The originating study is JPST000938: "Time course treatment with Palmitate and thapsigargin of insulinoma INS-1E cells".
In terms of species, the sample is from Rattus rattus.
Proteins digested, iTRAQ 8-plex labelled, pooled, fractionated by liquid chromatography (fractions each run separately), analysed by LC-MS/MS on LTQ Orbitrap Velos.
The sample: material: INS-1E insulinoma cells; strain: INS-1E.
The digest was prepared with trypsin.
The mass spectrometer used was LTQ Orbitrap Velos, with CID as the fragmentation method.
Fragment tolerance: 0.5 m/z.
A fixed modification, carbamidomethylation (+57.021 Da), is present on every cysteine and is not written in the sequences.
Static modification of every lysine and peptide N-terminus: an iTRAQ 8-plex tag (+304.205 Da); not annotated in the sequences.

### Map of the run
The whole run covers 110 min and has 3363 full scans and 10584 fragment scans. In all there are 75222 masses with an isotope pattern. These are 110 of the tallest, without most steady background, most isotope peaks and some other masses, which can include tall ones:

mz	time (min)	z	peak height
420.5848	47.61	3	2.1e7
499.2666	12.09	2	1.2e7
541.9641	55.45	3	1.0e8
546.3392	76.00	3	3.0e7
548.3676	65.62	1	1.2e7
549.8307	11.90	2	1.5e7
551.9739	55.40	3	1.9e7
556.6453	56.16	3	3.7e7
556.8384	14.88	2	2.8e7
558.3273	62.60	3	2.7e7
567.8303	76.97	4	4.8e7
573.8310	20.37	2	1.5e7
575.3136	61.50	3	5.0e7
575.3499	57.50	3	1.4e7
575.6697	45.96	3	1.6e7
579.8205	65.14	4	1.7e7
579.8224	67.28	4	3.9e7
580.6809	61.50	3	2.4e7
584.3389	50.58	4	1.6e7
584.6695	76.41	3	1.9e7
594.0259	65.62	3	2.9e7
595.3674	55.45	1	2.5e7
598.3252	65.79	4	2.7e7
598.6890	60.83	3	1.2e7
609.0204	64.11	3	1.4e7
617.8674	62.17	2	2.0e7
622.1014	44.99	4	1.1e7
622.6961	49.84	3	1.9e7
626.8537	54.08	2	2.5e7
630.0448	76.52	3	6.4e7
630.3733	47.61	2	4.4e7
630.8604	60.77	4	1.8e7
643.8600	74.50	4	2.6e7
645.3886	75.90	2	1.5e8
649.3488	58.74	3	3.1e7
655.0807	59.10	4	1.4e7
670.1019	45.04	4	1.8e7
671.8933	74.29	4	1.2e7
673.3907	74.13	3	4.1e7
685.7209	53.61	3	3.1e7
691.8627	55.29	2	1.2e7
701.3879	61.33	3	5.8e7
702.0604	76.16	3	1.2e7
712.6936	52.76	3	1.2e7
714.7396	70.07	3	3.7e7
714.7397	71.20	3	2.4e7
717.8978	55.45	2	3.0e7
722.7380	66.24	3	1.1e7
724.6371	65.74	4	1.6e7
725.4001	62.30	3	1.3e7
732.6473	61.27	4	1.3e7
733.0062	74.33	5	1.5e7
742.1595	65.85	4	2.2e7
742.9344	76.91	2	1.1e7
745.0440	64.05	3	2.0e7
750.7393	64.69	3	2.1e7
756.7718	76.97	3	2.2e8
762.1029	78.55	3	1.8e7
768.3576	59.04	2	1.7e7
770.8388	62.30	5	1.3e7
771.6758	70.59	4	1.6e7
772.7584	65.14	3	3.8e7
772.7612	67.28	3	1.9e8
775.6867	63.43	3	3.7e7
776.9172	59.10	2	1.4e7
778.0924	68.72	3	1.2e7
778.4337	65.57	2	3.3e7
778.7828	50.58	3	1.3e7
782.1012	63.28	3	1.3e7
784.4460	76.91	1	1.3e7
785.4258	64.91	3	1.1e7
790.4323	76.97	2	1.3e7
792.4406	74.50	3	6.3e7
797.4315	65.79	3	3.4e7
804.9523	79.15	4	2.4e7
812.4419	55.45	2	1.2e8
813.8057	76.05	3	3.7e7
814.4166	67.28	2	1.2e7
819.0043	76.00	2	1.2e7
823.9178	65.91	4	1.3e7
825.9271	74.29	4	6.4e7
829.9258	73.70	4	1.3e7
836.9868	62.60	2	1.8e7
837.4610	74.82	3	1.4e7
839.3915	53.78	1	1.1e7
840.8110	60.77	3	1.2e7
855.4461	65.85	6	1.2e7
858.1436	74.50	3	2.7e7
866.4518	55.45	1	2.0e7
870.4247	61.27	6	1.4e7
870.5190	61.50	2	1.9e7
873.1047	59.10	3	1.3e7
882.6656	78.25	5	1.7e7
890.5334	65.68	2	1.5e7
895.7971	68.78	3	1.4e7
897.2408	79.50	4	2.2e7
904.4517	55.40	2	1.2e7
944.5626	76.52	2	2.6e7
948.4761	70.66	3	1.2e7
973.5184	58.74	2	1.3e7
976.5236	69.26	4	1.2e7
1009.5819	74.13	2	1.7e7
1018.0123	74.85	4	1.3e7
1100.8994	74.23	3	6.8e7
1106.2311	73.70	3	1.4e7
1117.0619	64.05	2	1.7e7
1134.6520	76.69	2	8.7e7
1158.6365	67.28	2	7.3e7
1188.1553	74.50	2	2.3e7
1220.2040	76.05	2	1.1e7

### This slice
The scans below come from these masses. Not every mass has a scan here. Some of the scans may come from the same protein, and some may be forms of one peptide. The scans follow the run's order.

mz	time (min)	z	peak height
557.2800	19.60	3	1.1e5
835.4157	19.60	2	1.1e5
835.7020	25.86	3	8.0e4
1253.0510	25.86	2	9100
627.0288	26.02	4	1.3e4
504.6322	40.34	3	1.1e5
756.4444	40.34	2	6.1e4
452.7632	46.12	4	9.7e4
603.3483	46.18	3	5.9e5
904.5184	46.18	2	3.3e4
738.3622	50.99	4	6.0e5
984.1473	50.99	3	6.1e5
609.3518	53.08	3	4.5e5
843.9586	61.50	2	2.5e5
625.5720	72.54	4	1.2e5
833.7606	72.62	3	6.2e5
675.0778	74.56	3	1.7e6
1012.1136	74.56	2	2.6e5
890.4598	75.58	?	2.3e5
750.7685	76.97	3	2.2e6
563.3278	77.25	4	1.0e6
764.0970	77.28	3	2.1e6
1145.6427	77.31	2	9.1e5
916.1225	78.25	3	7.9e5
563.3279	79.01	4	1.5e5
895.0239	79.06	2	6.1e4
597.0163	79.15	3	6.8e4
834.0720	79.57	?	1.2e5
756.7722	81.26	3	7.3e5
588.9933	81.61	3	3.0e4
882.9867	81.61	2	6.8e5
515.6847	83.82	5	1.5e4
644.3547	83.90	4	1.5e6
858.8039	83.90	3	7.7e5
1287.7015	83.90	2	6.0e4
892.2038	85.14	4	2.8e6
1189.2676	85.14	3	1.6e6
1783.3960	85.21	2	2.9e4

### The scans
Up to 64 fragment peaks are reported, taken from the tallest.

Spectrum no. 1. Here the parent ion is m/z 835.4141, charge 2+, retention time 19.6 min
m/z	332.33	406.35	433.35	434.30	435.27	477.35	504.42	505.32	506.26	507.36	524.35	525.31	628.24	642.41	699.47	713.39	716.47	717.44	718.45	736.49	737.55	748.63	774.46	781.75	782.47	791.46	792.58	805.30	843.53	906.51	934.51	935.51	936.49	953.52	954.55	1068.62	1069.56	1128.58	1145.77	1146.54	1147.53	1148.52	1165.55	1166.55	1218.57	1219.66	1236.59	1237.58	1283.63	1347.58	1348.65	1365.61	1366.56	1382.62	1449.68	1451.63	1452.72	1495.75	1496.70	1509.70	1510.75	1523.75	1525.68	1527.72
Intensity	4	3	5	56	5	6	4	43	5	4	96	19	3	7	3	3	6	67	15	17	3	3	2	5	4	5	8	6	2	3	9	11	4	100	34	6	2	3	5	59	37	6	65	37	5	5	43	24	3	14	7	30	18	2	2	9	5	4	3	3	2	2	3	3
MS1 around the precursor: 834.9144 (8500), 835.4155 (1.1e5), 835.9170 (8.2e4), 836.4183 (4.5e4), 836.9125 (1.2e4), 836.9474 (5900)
Possible sequences:
  EAPDGCPDHVLR: secure
Protein: Neurochondrin (Ncdn, O35095, Rattus norvegicus)
Marked peaks: 953.52 (y8), 524.35 (y4), 717.44 (b4), 1165.55 (y10), 1146.54 (b8), 434.30 (b1), 505.32 (b2), 1236.59 (y11), 1166.55 (y10 isotope), 1147.53 (b8 isotope), 954.55 (y8 isotope), 1237.58 (y11 isotope), 525.31 (y4 isotope), 736.49 (y6), 935.51 (y8-18), 934.51 (b6), 1068.62 (y9), 1218.57 (y11-18), 435.27 (b1 isotope), 1495.75 (b11), 737.55 (y6 isotope), 699.47 (b4-18), 1496.70 (b11 isotope), 906.51 (a6), 1283.63 (b9), 406.35 (a1), 1128.58 (b8-18), 774.46 (b5), 1382.62 (b10), 1069.56 (y9 isotope)

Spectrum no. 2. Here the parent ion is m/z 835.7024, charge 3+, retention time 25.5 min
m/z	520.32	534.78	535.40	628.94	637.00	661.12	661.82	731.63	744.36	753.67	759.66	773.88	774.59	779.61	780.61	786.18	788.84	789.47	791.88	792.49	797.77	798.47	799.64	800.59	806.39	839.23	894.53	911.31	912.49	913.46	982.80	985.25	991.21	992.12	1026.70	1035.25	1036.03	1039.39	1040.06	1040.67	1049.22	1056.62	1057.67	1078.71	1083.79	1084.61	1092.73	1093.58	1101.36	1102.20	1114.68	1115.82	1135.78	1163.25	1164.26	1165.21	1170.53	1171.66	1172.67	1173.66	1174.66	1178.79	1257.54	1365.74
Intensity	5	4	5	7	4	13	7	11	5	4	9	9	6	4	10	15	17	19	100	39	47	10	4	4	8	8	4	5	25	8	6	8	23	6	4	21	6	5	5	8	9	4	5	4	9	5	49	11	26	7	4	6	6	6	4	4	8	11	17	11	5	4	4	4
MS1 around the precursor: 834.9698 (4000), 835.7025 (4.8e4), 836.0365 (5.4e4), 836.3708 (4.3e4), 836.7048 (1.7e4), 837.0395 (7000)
Possible sequences:
  SQGGYDRYSGGNYRDNYDN: probable
Protein: RNA-binding protein 3 (Rbm3, Q925G0, Rattus norvegicus)
Marked peaks: 791.88 (b18^3), 797.77 (y13^2), 912.49 (b6), 991.21 (b15^2), 661.12 (b15^3), 773.88 (b12^2), 913.46 (b6 isotope), 1170.53 (y10-17), 520.32 (b2), 1057.67 (y18^2), 894.53 (b6-18), 534.78 (b7^2)

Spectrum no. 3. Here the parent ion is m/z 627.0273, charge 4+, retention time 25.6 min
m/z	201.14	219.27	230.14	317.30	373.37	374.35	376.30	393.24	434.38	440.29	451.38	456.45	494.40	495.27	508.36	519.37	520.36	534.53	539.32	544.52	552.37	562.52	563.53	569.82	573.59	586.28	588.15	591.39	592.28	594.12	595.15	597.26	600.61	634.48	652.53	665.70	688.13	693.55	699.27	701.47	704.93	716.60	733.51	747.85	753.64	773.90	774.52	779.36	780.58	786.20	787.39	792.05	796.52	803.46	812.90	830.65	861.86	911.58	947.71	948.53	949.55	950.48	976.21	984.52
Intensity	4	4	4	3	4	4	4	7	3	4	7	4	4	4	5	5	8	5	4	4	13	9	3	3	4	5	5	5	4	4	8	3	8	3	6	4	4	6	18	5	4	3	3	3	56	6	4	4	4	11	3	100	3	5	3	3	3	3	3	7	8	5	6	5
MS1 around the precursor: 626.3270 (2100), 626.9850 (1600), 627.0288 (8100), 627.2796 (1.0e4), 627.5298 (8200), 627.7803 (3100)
Possible sequences:
  SQGGYDRYSGGNYRDNYDN: secure
Protein: RNA-binding protein 3 (Rbm3, Q925G0, Rattus norvegicus)
Marked peaks: 792.05 (b18^3), 753.64 (b17^3), 699.27 (b16^3), 520.36 (b2), 634.48 (b4)

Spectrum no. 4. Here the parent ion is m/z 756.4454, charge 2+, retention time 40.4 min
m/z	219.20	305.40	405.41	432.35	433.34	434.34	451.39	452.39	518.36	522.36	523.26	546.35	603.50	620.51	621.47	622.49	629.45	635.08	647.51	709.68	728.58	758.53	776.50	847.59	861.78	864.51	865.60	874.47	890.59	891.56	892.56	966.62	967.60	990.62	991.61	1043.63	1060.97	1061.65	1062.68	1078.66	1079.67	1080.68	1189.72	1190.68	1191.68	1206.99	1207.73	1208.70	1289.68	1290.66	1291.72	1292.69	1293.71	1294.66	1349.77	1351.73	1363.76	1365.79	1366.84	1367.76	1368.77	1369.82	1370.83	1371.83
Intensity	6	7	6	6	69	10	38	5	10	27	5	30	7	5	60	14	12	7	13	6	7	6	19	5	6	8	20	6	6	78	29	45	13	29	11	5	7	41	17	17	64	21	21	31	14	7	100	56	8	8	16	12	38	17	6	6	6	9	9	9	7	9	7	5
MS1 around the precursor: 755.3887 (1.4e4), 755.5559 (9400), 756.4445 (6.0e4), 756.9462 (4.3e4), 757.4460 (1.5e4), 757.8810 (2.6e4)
Possible sequences:
  QLTEDVAK: secure
Protein: ubiquitinyl hydrolase 1 (Otud6b, A0A1W2Q6D9, Rattus norvegicus)
Marked peaks: 891.56 (b5), 433.34 (b1), 1079.67 (y7), 621.47 (y3), 966.62 (y6), 1061.65 (b7), 451.39 (y1), 546.35 (b2), 990.62 (b6), 892.56 (b5 isotope), 522.36 (y2), 1080.68 (y7 isotope), 865.60 (y5), 776.50 (b4), 622.49 (y3 isotope), 967.60 (y6 isotope), 647.51 (b3), 629.45 (b3-18), 991.61 (b6 isotope), 518.36 (a2), 603.50 (y3-18), 874.47 (b5-17), 405.41 (a1), 758.53 (b4-18), 847.59 (y5-18), 1043.63 (b7-18), 452.39 (y1 isotope), 523.26 (y2 isotope)

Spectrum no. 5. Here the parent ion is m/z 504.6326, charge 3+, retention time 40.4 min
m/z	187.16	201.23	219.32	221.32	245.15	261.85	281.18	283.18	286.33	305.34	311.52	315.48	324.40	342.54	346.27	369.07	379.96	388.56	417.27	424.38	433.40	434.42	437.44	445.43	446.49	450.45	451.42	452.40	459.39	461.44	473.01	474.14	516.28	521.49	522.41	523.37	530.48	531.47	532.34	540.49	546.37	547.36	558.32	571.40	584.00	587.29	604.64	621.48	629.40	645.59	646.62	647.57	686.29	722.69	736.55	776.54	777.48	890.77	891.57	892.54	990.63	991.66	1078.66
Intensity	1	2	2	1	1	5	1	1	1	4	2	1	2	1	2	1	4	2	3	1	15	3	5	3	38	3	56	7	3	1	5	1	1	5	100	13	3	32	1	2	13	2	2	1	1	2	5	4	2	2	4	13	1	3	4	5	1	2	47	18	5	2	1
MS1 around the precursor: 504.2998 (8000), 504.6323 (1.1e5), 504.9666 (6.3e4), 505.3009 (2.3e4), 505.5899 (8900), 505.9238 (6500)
Same neutral mass as scan 4, in a different charge state and at about the same time. Shared peaks include that scan's b2, b3, b4, b5, b6, y1, y2 and y3.
Possible sequences:
  QLTEDVAK: secure
Protein: ubiquitinyl hydrolase 1 (Otud6b, A0A1W2Q6D9, Rattus norvegicus)
Marked peaks: 522.41 (y2), 451.42 (y1), 891.57 (b5), 446.49 (b5^2), 531.47 (b7^2), 892.54 (b5 isotope), 433.40 (b1 or y5^2), 523.37 (y2 isotope), 647.57 (b3), 546.37 (b2), 452.40 (y1 isotope), 437.44 (b5-18^2), 261.85 (y2^2), 990.63 (b6), 776.54 (b4), 736.55 (y4), 621.48 (y3), 379.96 (b4-18^2), 629.40 (b3-18), 547.36 (b2 isotope), 991.66 (b6 isotope), 777.48 (b4 isotope)

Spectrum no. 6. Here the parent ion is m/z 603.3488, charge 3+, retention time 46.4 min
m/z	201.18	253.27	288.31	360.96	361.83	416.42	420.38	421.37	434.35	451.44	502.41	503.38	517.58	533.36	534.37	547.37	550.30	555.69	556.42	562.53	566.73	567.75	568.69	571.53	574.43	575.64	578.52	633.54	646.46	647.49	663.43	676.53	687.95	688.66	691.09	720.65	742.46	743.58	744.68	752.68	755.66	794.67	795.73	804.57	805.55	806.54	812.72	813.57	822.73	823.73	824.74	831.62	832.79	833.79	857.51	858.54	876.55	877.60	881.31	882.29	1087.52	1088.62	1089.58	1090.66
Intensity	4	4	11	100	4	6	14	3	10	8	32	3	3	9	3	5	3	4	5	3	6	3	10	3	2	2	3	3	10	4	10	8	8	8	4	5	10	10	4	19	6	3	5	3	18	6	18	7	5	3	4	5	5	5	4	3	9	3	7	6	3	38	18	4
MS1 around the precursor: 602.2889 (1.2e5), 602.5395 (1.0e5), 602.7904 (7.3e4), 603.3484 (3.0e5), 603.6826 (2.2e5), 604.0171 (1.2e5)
Possible sequences:
  ELEEAPDIRK: secure
Protein: RNA polymerase II subunit A C-terminal domain phosphatase (Ctdp1, A0A0G2K0J7, Rattus norvegicus)
Marked peaks: 360.96 (y3^2), 1088.62 (b7), 502.41 (y6^2), 805.55 (b4), 1089.58 (b7 isotope), 434.35 (b1), 876.55 (b5), 687.95 (y9^2), 451.44 (y1), 676.53 (b3), 806.54 (b4 isotope), 720.65 (y3), 547.37 (b2), 877.60 (b5 isotope)

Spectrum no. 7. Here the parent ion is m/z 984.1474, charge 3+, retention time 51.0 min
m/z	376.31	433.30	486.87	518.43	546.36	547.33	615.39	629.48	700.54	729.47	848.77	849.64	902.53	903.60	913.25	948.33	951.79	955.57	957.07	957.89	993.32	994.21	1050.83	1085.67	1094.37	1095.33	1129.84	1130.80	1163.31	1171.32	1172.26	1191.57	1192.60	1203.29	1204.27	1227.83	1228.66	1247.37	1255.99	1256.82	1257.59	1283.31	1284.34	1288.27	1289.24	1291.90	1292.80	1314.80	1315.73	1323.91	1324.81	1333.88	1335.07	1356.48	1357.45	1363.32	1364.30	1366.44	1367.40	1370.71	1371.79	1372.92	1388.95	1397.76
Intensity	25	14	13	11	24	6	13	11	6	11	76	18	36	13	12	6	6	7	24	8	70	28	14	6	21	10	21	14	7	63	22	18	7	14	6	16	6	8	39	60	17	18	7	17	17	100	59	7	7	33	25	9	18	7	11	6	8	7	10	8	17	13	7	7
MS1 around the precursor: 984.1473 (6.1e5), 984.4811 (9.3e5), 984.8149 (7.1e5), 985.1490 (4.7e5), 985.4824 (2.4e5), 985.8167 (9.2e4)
Possible sequences:
  AGIM(+15.99)ASDCEPALNQAESRNPTLER: secure
Protein: Neurochondrin (Ncdn, O35095, Rattus norvegicus)
Marked peaks: 848.77 (y15^2), 993.32 (y17^2), 1323.91 (b22^2), 376.31 (b1), 546.36 (b3), 1094.37 (y19^2), 1129.84 (y20^2), 1288.27 (y23^2), 1203.29 (y21^2), 1050.83 (y18^2), 433.30 (b2), 486.87 (y8^2), 615.39 (y5), 913.25 (y16^2), 518.43 (y4 or a3), 729.47 (y6), 955.57 (y8-17), 1388.95 (b23^2), 1397.76 (y12-17), 547.33 (b3 isotope)

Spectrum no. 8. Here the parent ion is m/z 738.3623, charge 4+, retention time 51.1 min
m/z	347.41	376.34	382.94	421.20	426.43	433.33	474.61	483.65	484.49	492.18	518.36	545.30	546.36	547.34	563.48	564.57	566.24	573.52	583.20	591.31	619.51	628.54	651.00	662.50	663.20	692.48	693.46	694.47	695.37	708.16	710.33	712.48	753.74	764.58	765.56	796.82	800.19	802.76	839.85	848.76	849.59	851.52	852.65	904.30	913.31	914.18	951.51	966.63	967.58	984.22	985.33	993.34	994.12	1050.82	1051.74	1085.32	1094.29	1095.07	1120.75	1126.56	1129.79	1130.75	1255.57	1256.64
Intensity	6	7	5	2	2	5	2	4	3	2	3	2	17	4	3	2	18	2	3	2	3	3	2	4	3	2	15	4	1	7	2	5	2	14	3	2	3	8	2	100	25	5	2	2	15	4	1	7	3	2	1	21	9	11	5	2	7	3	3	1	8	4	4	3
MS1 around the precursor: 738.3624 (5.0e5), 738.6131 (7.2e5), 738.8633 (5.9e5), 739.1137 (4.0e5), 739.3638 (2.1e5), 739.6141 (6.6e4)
The same neutral mass as scan 7, at another charge and at about the same time. Recurring here: scan 7's b2, b3, y15^2, y16^2, y17^2, y18^2, y19^2 and y20^2.
Possible sequences:
  AGIM(+15.99)ASDCEPALNQAESRNPTLER: secure
Protein: Neurochondrin (Ncdn, O35095, Rattus norvegicus)
Marked peaks: 848.76 (y15^2), 993.34 (y17^2), 566.24 (y15^3), 546.36 (b3), 913.31 (y16^2), 693.46 (b4), 764.58 (y13^2 or b5), 1050.82 (y18^2), 802.76 (y21^3), 1129.79 (y20^2), 966.63 (b7), 708.16 (y12^2), 1094.29 (y19^2), 376.34 (b1), 851.52 (b6), 433.33 (b2), 694.47 (b4 isotope), 547.34 (b3 isotope), 1255.57 (b9), 518.36 (y4), 967.58 (b7 isotope), 800.19 (y14^2), 1256.64 (b9 isotope), 651.00 (y11^2), 852.65 (b6 isotope), 1126.56 (b8)

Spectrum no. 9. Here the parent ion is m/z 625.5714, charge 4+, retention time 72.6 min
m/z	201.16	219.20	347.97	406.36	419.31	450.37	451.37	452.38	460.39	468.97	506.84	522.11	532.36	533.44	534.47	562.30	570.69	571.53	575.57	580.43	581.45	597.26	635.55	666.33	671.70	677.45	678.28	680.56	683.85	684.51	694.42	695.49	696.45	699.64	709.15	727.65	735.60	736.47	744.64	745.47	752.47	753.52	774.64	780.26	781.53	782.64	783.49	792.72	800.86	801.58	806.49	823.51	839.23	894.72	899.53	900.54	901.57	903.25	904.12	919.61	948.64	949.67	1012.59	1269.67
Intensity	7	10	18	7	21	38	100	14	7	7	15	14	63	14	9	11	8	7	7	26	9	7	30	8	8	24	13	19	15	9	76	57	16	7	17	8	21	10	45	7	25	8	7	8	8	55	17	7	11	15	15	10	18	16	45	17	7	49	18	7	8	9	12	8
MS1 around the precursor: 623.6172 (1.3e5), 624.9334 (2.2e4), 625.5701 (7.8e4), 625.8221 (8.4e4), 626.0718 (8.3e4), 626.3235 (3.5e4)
Possible sequences:
  NLYGM(+15.99)LQEFM(+15.99)LENEK: secure
Protein: Kinesin-like protein (Kif12, G3V6Y3, Rattus norvegicus)
Marked peaks: 451.37 (y1), 694.42 (y3), 532.36 (b2), 782.64 (b10^2), 903.25 (y12^2), 899.53 (b5), 744.64 (y9^2), 450.37 (b5^2), 635.55 (b8^2), 580.43 (y2), 752.47 (b4), 677.45 (b3-18 or y3-17), 419.31 (b1), 680.56 (y8^2), 839.23 (b11^2), 347.97 (y3^2), 900.54 (b5 isotope), 709.15 (b9^2), 894.72 (b12-18^2 or y12-17^2), 506.84 (b6^2), 806.49 (y4-17), 452.38 (y1 isotope), 533.44 (b2 isotope), 1012.59 (b6), 800.86 (y10^2), 823.51 (y4), 581.45 (y2 isotope), 753.52 (b4 isotope), 1269.67 (b8), 919.61 (y5-17), 468.97 (y5^2)

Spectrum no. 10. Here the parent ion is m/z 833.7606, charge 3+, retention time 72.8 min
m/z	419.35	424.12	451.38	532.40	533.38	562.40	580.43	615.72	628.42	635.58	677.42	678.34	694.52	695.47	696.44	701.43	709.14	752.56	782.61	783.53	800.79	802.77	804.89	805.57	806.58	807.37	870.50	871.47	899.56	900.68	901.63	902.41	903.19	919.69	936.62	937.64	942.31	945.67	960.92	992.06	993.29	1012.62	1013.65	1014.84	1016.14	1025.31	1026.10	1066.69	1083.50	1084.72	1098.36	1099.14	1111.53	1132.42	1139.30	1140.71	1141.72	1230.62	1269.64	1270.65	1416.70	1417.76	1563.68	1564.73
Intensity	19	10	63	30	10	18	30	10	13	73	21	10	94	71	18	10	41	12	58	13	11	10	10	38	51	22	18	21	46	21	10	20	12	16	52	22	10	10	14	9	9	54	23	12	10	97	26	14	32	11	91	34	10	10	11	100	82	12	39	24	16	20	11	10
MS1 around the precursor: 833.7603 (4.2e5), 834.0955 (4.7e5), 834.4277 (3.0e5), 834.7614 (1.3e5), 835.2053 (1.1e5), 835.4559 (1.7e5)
Same neutral mass as scan 9, in a different charge state and at about the same time. Shared peaks include scan 9's b6, b8, b8^2, b9^2, b10^2, y1, y2 and y3.
Possible sequences:
  NLYGM(+15.99)LQEFM(+15.99)LENEK: secure
Protein: Kinesin-like protein (Kif12, G3V6Y3, Rattus norvegicus)
Marked peaks: 1140.71 (b7), 1025.31 (b14^2), 694.52 (y3), 1141.72 (b7 isotope), 635.58 (b8^2), 451.38 (y1), 782.61 (b10^2), 1012.62 (b6), 936.62 (y5), 899.56 (b5), 709.14 (b9^2), 1269.64 (b8), 1083.50 (y6), 532.40 (b2), 580.43 (y2), 1270.65 (b8 isotope), 1013.65 (b6 isotope), 937.64 (y5 isotope), 677.42 (b3-18 or y3-17), 900.68 (b5 isotope), 419.35 (b1), 1416.70 (b9), 1066.69 (y6-17), 752.56 (b4), 1230.62 (y7), 1563.68 (b10), 533.38 (b2 isotope), 1564.73 (b10 isotope), 1016.14 (b14-18^2)

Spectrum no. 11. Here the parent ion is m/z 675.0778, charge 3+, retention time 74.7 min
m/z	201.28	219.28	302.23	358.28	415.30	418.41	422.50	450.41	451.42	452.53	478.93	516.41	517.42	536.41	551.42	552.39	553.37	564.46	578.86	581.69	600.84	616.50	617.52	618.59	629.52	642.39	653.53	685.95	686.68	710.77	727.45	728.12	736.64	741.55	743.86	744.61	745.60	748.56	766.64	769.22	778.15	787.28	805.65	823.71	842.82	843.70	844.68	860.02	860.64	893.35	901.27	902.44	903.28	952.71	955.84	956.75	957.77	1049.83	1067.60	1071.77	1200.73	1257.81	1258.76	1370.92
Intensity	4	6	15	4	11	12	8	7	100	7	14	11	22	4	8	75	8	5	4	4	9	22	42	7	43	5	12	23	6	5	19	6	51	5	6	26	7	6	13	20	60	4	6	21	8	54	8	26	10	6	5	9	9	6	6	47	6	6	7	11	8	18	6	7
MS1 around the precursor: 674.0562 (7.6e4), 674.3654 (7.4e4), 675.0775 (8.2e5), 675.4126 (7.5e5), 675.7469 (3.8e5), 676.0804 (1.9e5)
Possible sequences:
  LVVGAVIDEGLTTK: secure
Protein: RCG48016, isoform CRA_c (C1h11orf98, A6HZX0, Rattus norvegicus)
Marked peaks: 451.42 (y1), 552.39 (y2), 778.15 (b13-18^2), 843.70 (b6), 736.64 (b12^2), 956.75 (b7), 629.52 (b10^2), 744.61 (b5), 685.95 (b11^2), 517.42 (b2), 616.50 (b3), 823.71 (y5), 727.45 (b12-18^2), 1257.81 (b10), 478.93 (b7^2), 766.64 (y4), 418.41 (b1), 653.53 (y3), 1071.77 (b8), 600.84 (b9^2), 553.37 (y2 isotope), 422.50 (b6^2), 844.68 (b6 isotope), 1200.73 (b9), 1067.60 (y7), 745.60 (b5 isotope), 452.53 (y1 isotope), 1370.92 (b11), 805.65 (y5-18), 748.56 (y4-18), 957.77 (b7 isotope), 952.71 (y6), 1258.76 (b10 isotope), 536.41 (b8^2), 787.28 (b13^2)

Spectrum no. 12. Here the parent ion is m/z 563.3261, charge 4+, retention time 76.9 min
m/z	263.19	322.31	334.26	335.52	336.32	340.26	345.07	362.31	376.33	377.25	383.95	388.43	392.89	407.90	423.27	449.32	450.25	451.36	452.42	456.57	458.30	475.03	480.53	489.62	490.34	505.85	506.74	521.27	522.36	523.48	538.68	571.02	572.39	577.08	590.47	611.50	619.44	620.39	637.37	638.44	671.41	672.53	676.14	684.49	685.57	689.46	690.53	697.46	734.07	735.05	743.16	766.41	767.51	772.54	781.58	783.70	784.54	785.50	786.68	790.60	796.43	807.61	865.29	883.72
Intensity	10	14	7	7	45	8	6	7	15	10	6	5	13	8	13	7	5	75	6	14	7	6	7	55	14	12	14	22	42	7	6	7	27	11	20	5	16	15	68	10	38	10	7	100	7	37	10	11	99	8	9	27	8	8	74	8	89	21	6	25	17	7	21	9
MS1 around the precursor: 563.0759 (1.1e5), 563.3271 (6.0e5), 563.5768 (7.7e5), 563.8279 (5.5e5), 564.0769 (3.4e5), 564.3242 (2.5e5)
Possible sequences: none found

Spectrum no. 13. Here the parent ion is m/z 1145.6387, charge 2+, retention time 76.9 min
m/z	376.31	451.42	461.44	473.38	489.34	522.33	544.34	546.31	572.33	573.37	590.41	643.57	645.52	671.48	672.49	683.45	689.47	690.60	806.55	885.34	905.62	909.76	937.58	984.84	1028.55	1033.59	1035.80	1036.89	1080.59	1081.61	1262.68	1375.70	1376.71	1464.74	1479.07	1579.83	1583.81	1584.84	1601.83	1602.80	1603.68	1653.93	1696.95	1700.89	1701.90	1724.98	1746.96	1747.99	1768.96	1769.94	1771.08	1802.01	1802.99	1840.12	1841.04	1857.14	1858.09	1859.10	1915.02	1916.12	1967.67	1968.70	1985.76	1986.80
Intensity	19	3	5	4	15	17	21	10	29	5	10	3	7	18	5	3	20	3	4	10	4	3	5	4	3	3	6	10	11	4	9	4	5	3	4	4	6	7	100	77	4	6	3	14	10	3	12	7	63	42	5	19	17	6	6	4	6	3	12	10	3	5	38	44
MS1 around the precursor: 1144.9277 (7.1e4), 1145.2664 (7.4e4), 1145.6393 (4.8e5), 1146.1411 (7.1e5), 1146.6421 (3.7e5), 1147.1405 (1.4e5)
Possible sequences:
  ALTVPELTQQVFDAK + a sodium ion in place of a proton (+21.982 Da) (site open): probable
Protein: Tubulin beta-5 chain (Tubb5, P69897, Rattus norvegicus)
Marked peaks: 1601.83 (y11), 1602.80 (y11 isotope), 1768.96 (b13), 1769.94 (b13 isotope), 572.33 (b3-18), 689.47 (b4), 1802.01 (y13), 376.31 (b1), 671.48 (b4-18), 522.33 (y2), 1802.99 (y13 isotope), 489.34 (b2), 1700.89 (y12), 1915.02 (y14), 590.41 (b3), 1701.90 (y12 isotope), 1916.12 (y14 isotope), 1262.68 (y8), 1584.84 (y11-17), 1840.12 (b14), 1583.81 (y11-18), 1841.04 (b14 isotope), 672.49 (b4-18 isotope), 461.44 (a2), 1375.70 (y9), 806.55 (y4), 905.62 (y5), 451.42 (y1), 1028.55 (b7), 690.60 (b4 isotope), 1033.59 (y6)

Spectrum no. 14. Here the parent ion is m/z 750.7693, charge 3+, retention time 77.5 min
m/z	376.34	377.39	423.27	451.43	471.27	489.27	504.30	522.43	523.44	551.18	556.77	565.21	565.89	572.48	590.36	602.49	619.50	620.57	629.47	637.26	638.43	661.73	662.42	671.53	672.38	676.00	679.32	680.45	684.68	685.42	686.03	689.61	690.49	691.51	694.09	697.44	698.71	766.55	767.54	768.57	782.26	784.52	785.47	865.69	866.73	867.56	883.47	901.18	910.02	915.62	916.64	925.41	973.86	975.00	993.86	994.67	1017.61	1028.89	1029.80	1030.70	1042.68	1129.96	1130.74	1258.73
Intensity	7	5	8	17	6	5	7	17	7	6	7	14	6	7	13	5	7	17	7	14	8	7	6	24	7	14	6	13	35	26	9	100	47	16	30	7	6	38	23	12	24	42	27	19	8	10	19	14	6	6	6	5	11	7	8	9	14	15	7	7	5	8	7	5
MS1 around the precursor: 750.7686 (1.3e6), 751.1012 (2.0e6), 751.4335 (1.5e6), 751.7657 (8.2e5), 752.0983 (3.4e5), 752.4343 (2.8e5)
Against scan 13, this peptide measures about 39.98 Da lighter. The peaks in common include that scan's b1, b2, b3, b4, b7, y1 and y2.
Possible sequences:
  ALTVPELT(-18.01)QQVFDAK: favoured
Protein: Tubulin beta-5 chain (Tubb5, P69897, Rattus norvegicus), if the peptide is right
Marked peaks: 689.61 (b4), 690.49 (b4 isotope), 784.52 (y4), 766.55 (y4-18), 684.68 (b10^2), 785.47 (y4 isotope), 671.53 (b4-18), 767.54 (y4-18 isotope), 883.47 (y5), 451.43 (y1), 522.43 (y2), 620.57 (b9^2), 1028.89 (b7), 637.26 (y3), 590.36 (b3), 994.67 (y6-17), 572.48 (b3-18), 1029.80 (b7 isotope), 672.38 (b4-18 isotope), 523.44 (y2 isotope), 376.34 (b1), 619.50 (y3-18), 915.62 (b6), 489.27 (b2)

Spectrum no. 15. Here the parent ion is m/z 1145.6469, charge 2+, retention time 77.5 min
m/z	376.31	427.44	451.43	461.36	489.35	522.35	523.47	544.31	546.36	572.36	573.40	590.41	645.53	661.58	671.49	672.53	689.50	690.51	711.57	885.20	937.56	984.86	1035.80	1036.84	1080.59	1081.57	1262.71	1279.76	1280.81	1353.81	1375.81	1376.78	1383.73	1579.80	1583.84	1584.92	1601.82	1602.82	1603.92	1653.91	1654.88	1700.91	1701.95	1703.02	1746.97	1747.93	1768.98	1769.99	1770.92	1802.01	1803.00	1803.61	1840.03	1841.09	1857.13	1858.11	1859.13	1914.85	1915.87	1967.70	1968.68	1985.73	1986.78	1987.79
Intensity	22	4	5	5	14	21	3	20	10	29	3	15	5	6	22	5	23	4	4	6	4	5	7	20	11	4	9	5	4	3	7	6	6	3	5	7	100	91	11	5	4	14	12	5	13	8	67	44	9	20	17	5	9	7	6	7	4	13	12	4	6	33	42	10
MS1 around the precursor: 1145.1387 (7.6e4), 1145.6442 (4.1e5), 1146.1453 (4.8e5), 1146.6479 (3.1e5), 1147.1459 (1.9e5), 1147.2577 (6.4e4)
Possible sequences: no confident match

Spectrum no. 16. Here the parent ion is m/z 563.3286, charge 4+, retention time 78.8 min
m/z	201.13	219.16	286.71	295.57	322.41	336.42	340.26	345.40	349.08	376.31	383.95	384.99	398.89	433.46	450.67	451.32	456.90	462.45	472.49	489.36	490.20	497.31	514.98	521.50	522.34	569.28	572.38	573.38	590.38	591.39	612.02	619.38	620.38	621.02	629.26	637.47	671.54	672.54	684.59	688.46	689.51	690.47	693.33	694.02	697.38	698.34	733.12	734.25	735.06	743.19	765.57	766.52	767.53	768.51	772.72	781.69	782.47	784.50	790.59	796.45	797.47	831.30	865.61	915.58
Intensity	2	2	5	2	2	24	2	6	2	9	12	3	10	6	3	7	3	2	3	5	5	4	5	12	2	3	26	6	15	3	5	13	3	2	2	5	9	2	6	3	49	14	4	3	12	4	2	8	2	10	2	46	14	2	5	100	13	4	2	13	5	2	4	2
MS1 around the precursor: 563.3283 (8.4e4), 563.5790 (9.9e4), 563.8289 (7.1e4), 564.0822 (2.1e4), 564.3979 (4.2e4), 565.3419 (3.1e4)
Possible sequences: unknown

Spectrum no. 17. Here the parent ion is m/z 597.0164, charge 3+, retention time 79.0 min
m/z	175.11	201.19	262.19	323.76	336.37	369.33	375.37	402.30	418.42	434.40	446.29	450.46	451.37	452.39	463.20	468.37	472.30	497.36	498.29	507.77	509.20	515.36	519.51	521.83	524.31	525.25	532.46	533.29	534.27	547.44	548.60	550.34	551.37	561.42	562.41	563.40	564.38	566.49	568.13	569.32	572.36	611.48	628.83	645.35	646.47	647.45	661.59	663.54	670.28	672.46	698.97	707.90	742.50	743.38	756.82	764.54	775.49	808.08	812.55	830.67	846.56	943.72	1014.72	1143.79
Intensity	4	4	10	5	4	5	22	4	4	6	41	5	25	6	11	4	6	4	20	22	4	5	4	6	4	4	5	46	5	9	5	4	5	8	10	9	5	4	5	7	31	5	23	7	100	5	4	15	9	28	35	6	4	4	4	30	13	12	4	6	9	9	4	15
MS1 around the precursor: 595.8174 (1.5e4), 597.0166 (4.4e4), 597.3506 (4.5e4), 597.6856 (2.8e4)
Possible sequences:
  ELVPSLAEISALSR: secure
Protein: Pleckstrin homology domain-containing family H member 3 (Plekhh3, Q3B7L1, Rattus norvegicus)
Marked peaks: 646.47 (y6 or b3), 533.29 (y5), 446.29 (y4), 698.97 (b11-18^2), 572.36 (y11^2 or b8^2), 764.54 (b12^2), 672.46 (b10^2), 628.83 (b9^2), 507.77 (b7^2), 375.37 (y3), 663.54 (b10-18^2), 1143.79 (y11 or b8), 775.49 (y7), 808.08 (b13^2), 262.19 (y2), 547.44 (b2), 846.56 (y8), 943.72 (b6), 830.67 (b5), 434.40 (b1), 534.27 (y5 isotope), 1014.72 (b7), 175.11 (y1), 812.55 (b5-18), 519.51 (a2)

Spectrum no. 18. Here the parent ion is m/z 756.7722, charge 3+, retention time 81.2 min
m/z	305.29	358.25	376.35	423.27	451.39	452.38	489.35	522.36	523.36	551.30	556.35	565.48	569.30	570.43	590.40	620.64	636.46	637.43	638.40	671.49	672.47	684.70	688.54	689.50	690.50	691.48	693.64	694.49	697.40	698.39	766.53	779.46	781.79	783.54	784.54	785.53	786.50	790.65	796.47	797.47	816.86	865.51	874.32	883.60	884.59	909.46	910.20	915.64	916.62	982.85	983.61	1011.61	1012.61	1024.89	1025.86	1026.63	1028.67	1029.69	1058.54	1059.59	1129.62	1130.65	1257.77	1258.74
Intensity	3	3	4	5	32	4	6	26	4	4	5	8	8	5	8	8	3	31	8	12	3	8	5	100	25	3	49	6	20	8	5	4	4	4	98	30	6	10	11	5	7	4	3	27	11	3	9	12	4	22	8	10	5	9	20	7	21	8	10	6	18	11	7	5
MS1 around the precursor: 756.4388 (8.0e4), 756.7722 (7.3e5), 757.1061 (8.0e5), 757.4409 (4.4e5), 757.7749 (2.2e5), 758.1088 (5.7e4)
Against scan 13, this peptide measures about 21.97 Da lighter. Shared peaks include scan 13's b1, b2, b3, b4, b7, y1 and y2. Shifted by that mass: that scan's y4 to 784.54, y5 to 883.60, y6 to 1011.61.
Possible sequences:
  ALTVPELTQQVFDAK: secure
Protein: Tubulin beta-5 chain (Tubb5, P69897, Rattus norvegicus)
Marked peaks: 689.50 (b4), 784.54 (y4), 693.64 (b10^2), 451.39 (y1), 637.43 (y3), 785.53 (y4 isotope), 883.60 (y5), 522.36 (y2), 690.50 (b4 isotope), 1028.67 (b7), 1129.62 (b8), 671.49 (b4-18), 915.64 (b6), 884.59 (y5 isotope), 1130.65 (b8 isotope), 790.65 (y11^2), 1011.61 (y6), 1029.69 (b7 isotope), 565.48 (b8^2), 684.70 (b10-18^2), 590.40 (b3), 638.40 (y3 isotope), 1257.77 (b9), 489.35 (b2), 556.35 (b8-18^2), 1012.61 (y6 isotope), 766.53 (y4-18), 1258.74 (b9 isotope), 523.36 (y2 isotope), 376.35 (b1), 452.38 (y1 isotope), 916.62 (b6 isotope), 909.46 (b14^2), 672.47 (b4-18 isotope)

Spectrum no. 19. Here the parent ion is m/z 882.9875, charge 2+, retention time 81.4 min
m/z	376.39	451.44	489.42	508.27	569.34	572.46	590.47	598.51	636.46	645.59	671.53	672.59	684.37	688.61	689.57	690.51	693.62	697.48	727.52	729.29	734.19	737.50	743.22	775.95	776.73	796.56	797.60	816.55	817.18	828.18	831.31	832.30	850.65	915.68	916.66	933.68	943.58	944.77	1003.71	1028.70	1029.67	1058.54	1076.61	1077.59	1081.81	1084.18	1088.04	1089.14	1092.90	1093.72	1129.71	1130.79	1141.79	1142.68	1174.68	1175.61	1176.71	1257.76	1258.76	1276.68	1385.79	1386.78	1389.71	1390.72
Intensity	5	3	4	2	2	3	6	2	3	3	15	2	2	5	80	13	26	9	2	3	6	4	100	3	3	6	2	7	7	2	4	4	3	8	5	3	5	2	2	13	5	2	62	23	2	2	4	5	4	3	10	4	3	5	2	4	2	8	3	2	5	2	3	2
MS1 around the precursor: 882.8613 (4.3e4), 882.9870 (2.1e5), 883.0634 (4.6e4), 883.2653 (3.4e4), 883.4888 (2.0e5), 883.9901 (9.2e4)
Compared with scan 18, the neutral mass is about 503.33 Da lighter. Recurring here: that scan's b1, b2, b3, b4, b6, b7, b8 and b9. Shifted by that mass: that scan's y6 to 508.27 (y4 here).
Possible sequences:
  ALTVPELTQQVFD: secure
Protein: Tubulin beta-5 chain (Tubb5, P69897, Rattus norvegicus)
Marked peaks: 689.57 (b4), 1076.61 (y9), 1077.59 (y9 isotope), 671.53 (b4-18), 690.51 (b4 isotope), 1028.70 (b7), 1129.71 (b8), 1257.76 (b9), 915.68 (b6), 590.47 (b3), 916.66 (b6 isotope), 1385.79 (b10), 1029.67 (b7 isotope), 376.39 (b1), 737.50 (y6), 489.42 (b2), 1175.61 (y10), 1130.79 (b8 isotope), 1389.71 (y12), 850.65 (y7), 572.46 (b3-18), 636.46 (y5), 1276.68 (y11), 1386.78 (b10 isotope), 1176.71 (y10 isotope), 672.59 (b4-18 isotope), 508.27 (y4), 1390.72 (y12 isotope), 1058.54 (y9-18)

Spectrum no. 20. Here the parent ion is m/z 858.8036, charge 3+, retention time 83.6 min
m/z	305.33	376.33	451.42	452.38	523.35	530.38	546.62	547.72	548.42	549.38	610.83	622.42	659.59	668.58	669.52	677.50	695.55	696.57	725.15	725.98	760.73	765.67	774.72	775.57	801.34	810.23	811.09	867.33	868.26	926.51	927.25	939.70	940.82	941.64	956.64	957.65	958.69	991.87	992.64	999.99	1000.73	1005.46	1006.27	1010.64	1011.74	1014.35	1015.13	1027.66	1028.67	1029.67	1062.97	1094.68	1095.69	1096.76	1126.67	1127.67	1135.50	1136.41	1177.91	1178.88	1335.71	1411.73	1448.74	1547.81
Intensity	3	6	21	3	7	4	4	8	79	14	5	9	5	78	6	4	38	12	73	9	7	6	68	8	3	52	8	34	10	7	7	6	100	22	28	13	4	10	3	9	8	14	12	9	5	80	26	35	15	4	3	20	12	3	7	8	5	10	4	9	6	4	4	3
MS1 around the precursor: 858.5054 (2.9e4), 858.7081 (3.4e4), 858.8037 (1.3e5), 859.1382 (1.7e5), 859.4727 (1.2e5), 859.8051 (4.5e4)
Possible sequences:
  ERITSEAEDLVANFFPK: secure
Protein: Proteasome activator complex subunit 3 (Psme3, F7EVD4, Rattus norvegicus)
Marked peaks: 940.82 (b14^2), 1014.35 (b15^2), 548.42 (y2), 668.58 (b9^2), 725.15 (b10^2), 774.72 (b11^2), 810.23 (b12^2), 695.55 (y3), 1027.66 (y6), 867.33 (b13^2), 956.64 (y5), 451.42 (y1), 1028.67 (y6 isotope), 549.38 (y2 isotope), 957.65 (y5 isotope), 696.57 (y3 isotope), 1010.64 (y6-17), 1126.67 (y7), 1335.71 (b9), 765.67 (b11-18^2), 939.70 (y5-17), 1011.74 (y6-17 isotope), 659.59 (b9-18^2), 610.83 (b8^2), 530.38 (y2-18), 546.62 (b7^2), 1448.74 (b10), 677.50 (y3-18), 1547.81 (b11), 452.38 (y1 isotope)

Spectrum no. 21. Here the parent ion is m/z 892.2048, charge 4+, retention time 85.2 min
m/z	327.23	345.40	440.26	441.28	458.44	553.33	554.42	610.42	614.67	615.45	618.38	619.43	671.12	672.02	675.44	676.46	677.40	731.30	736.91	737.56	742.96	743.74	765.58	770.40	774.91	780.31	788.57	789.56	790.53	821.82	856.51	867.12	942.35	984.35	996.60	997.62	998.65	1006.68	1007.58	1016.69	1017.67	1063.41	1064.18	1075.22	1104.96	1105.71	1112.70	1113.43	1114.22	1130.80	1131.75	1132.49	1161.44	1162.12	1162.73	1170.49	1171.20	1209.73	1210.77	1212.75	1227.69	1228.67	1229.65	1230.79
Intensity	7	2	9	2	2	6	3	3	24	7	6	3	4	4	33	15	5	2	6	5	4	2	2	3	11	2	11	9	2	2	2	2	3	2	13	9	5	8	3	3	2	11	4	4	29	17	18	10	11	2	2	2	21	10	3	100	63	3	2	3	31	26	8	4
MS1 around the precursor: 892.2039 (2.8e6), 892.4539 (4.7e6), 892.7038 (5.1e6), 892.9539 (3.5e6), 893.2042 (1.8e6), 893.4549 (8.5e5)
Possible sequences:
  GYW(+31.99)AGLDASAQTTSHELTIPNDLIGCIIGR: favoured
Protein: Poly(rC) binding protein 2 (Pcbp2, A0A8I6AP00, Rattus norvegicus), if the peptide is right
Marked peaks: 1170.49 (b8 or b19^2), 675.44 (y6), 1227.69 (y11), 1104.96 (b18-18^2 or b18-17^2), 1228.67 (y11 isotope), 614.67 (y11^2), 1112.70 (y10-18), 676.46 (y6 isotope), 1063.41 (b17^2), 788.57 (y7), 1113.43 (b18^2 or y10-17), 440.26 (y4-18), 1006.68 (b16^2), 327.23 (y3-18), 618.38 (y5), 1016.69 (y9), 1017.67 (y9 isotope), 441.28 (y4-18 isotope)

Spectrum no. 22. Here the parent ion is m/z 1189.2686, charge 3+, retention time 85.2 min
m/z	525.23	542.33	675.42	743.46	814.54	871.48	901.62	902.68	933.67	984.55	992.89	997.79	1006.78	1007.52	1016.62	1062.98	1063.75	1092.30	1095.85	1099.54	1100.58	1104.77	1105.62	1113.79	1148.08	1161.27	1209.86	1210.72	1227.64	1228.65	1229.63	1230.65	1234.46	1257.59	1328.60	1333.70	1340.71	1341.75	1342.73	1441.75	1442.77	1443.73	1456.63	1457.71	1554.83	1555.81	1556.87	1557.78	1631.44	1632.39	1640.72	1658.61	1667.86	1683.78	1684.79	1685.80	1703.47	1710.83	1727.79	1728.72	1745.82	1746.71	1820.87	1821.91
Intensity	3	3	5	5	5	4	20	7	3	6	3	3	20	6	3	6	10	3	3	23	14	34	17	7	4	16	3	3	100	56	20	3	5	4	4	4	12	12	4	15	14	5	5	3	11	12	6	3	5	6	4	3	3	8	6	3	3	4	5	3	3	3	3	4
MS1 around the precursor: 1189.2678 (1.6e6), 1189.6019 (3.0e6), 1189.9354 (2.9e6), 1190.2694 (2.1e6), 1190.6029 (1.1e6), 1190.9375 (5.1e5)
Possible sequences:
  GYW(+31.99)AGLDASAQTTSHELTIPNDLIGCIIGR: probable
Protein: Poly(rC) binding protein 2 (Pcbp2, A0A8I6AP00, Rattus norvegicus)
Marked peaks: 1227.64 (y11), 1228.65 (y11 isotope), 1104.77 (b18-18^2), 1099.54 (b7), 1006.78 (b16^2), 901.62 (y8), 1161.27 (b19-18^2), 1441.75 (y13), 1100.58 (b7 isotope), 1442.77 (y13 isotope), 1341.75 (y12 isotope), 1555.81 (y14 isotope), 1340.71 (y12), 1554.83 (y14), 1683.78 (y15), 902.68 (y8 isotope), 984.55 (b6), 1062.98 (b17^2), 1684.79 (y15 isotope), 1456.63 (b11), 743.46 (b3), 1727.79 (b14-18), 675.42 (y6), 1328.60 (b10), 1640.72 (b13-18), 871.48 (b5), 1821.91 (y16 isotope), 1257.59 (b9), 1745.82 (b14), 1557.78 (b12), 1457.71 (b11 isotope), 1667.86 (b28^2), 1746.71 (b14 isotope), 525.23 (b2), 1016.62 (y9), 1820.87 (y16)

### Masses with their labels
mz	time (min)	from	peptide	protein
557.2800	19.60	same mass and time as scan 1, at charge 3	EAPDGCPDHVLR	Ncdn
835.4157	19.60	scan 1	EAPDGCPDHVLR	Ncdn
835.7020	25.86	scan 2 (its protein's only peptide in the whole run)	SQGGYDRYSGGNYRDNYDN	Rbm3 (rests on one peptide)
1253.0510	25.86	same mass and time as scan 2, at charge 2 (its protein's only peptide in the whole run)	SQGGYDRYSGGNYRDNYDN	Rbm3 (rests on one peptide)
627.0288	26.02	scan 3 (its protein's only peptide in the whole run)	SQGGYDRYSGGNYRDNYDN	Rbm3 (rests on one peptide)
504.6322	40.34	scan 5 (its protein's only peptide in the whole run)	QLTEDVAK	Otud6b (rests on one peptide)
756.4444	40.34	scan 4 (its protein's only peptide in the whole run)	QLTEDVAK	Otud6b (rests on one peptide)
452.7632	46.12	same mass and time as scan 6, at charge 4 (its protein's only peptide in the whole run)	ELEEAPDIRK	Ctdp1 (rests on one peptide)
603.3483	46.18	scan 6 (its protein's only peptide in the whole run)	ELEEAPDIRK	Ctdp1 (rests on one peptide)
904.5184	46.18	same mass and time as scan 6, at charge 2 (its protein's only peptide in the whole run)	ELEEAPDIRK	Ctdp1 (rests on one peptide)
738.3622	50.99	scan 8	AGIM(+15.99)ASDCEPALNQAESRNPTLER	Ncdn
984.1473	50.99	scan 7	AGIM(+15.99)ASDCEPALNQAESRNPTLER	Ncdn
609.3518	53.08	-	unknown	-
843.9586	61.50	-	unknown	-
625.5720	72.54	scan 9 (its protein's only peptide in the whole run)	NLYGM(+15.99)LQEFM(+15.99)LENEK	Kif12 (rests on one peptide)
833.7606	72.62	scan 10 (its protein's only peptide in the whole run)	NLYGM(+15.99)LQEFM(+15.99)LENEK	Kif12 (rests on one peptide)
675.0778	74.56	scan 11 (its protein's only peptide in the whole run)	LVVGAVIDEGLTTK	C1h11orf98 (rests on one peptide)
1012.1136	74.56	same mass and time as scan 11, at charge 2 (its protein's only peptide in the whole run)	LVVGAVIDEGLTTK	C1h11orf98 (rests on one peptide)
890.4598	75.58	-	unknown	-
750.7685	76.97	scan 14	ALTVPELT(-18.01)QQVFDAK (uncertain)	Tubb5, if the peptide is right
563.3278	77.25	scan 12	unknown	-
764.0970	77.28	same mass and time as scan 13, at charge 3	ALTVPELTQQVFDAK with a sodium ion in place of a proton (+21.982 Da); the site is not settled	Tubb5
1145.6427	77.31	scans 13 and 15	ALTVPELTQQVFDAK with a sodium ion in place of a proton (+21.982 Da) (unlocalised)	Tubb5
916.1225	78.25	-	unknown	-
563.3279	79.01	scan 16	unknown	-
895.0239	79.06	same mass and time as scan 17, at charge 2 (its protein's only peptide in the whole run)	ELVPSLAEISALSR	Plekhh3 (rests on one peptide)
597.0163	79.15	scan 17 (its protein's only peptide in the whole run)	ELVPSLAEISALSR	Plekhh3 (rests on one peptide)
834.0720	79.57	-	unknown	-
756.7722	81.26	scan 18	ALTVPELTQQVFDAK	Tubb5
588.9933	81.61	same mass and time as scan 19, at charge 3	ALTVPELTQQVFD	Tubb5
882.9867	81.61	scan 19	ALTVPELTQQVFD	Tubb5
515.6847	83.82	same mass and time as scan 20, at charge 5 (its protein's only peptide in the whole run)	ERITSEAEDLVANFFPK	Psme3 (rests on one peptide)
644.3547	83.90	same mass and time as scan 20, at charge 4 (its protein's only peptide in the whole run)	ERITSEAEDLVANFFPK	Psme3 (rests on one peptide)
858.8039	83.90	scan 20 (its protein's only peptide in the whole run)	ERITSEAEDLVANFFPK	Psme3 (rests on one peptide)
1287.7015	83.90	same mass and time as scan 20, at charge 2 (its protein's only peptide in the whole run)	ERITSEAEDLVANFFPK	Psme3 (rests on one peptide)
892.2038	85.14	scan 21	GYW(+31.99)AGLDASAQTTSHELTIPNDLIGCIIGR (uncertain)	Pcbp2, if the peptide is right
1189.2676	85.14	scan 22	GYW(+31.99)AGLDASAQTTSHELTIPNDLIGCIIGR	Pcbp2
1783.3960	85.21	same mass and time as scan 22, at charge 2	GYW(+31.99)AGLDASAQTTSHELTIPNDLIGCIIGR	Pcbp2

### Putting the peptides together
- Scans 1, 7 and 8: 2 peptides of Neurochondrin (Ncdn, O35095, Rattus norvegicus). These scans cover residues 15-38 and 93-104 of its 729 residues.
- Scans 13, 18 and 19: 2 peptides of Tubulin beta-5 chain (Tubb5, P69897, Rattus norvegicus). These scans cover residues 283-297 of its 444 residues. Scan 14 may belong here too.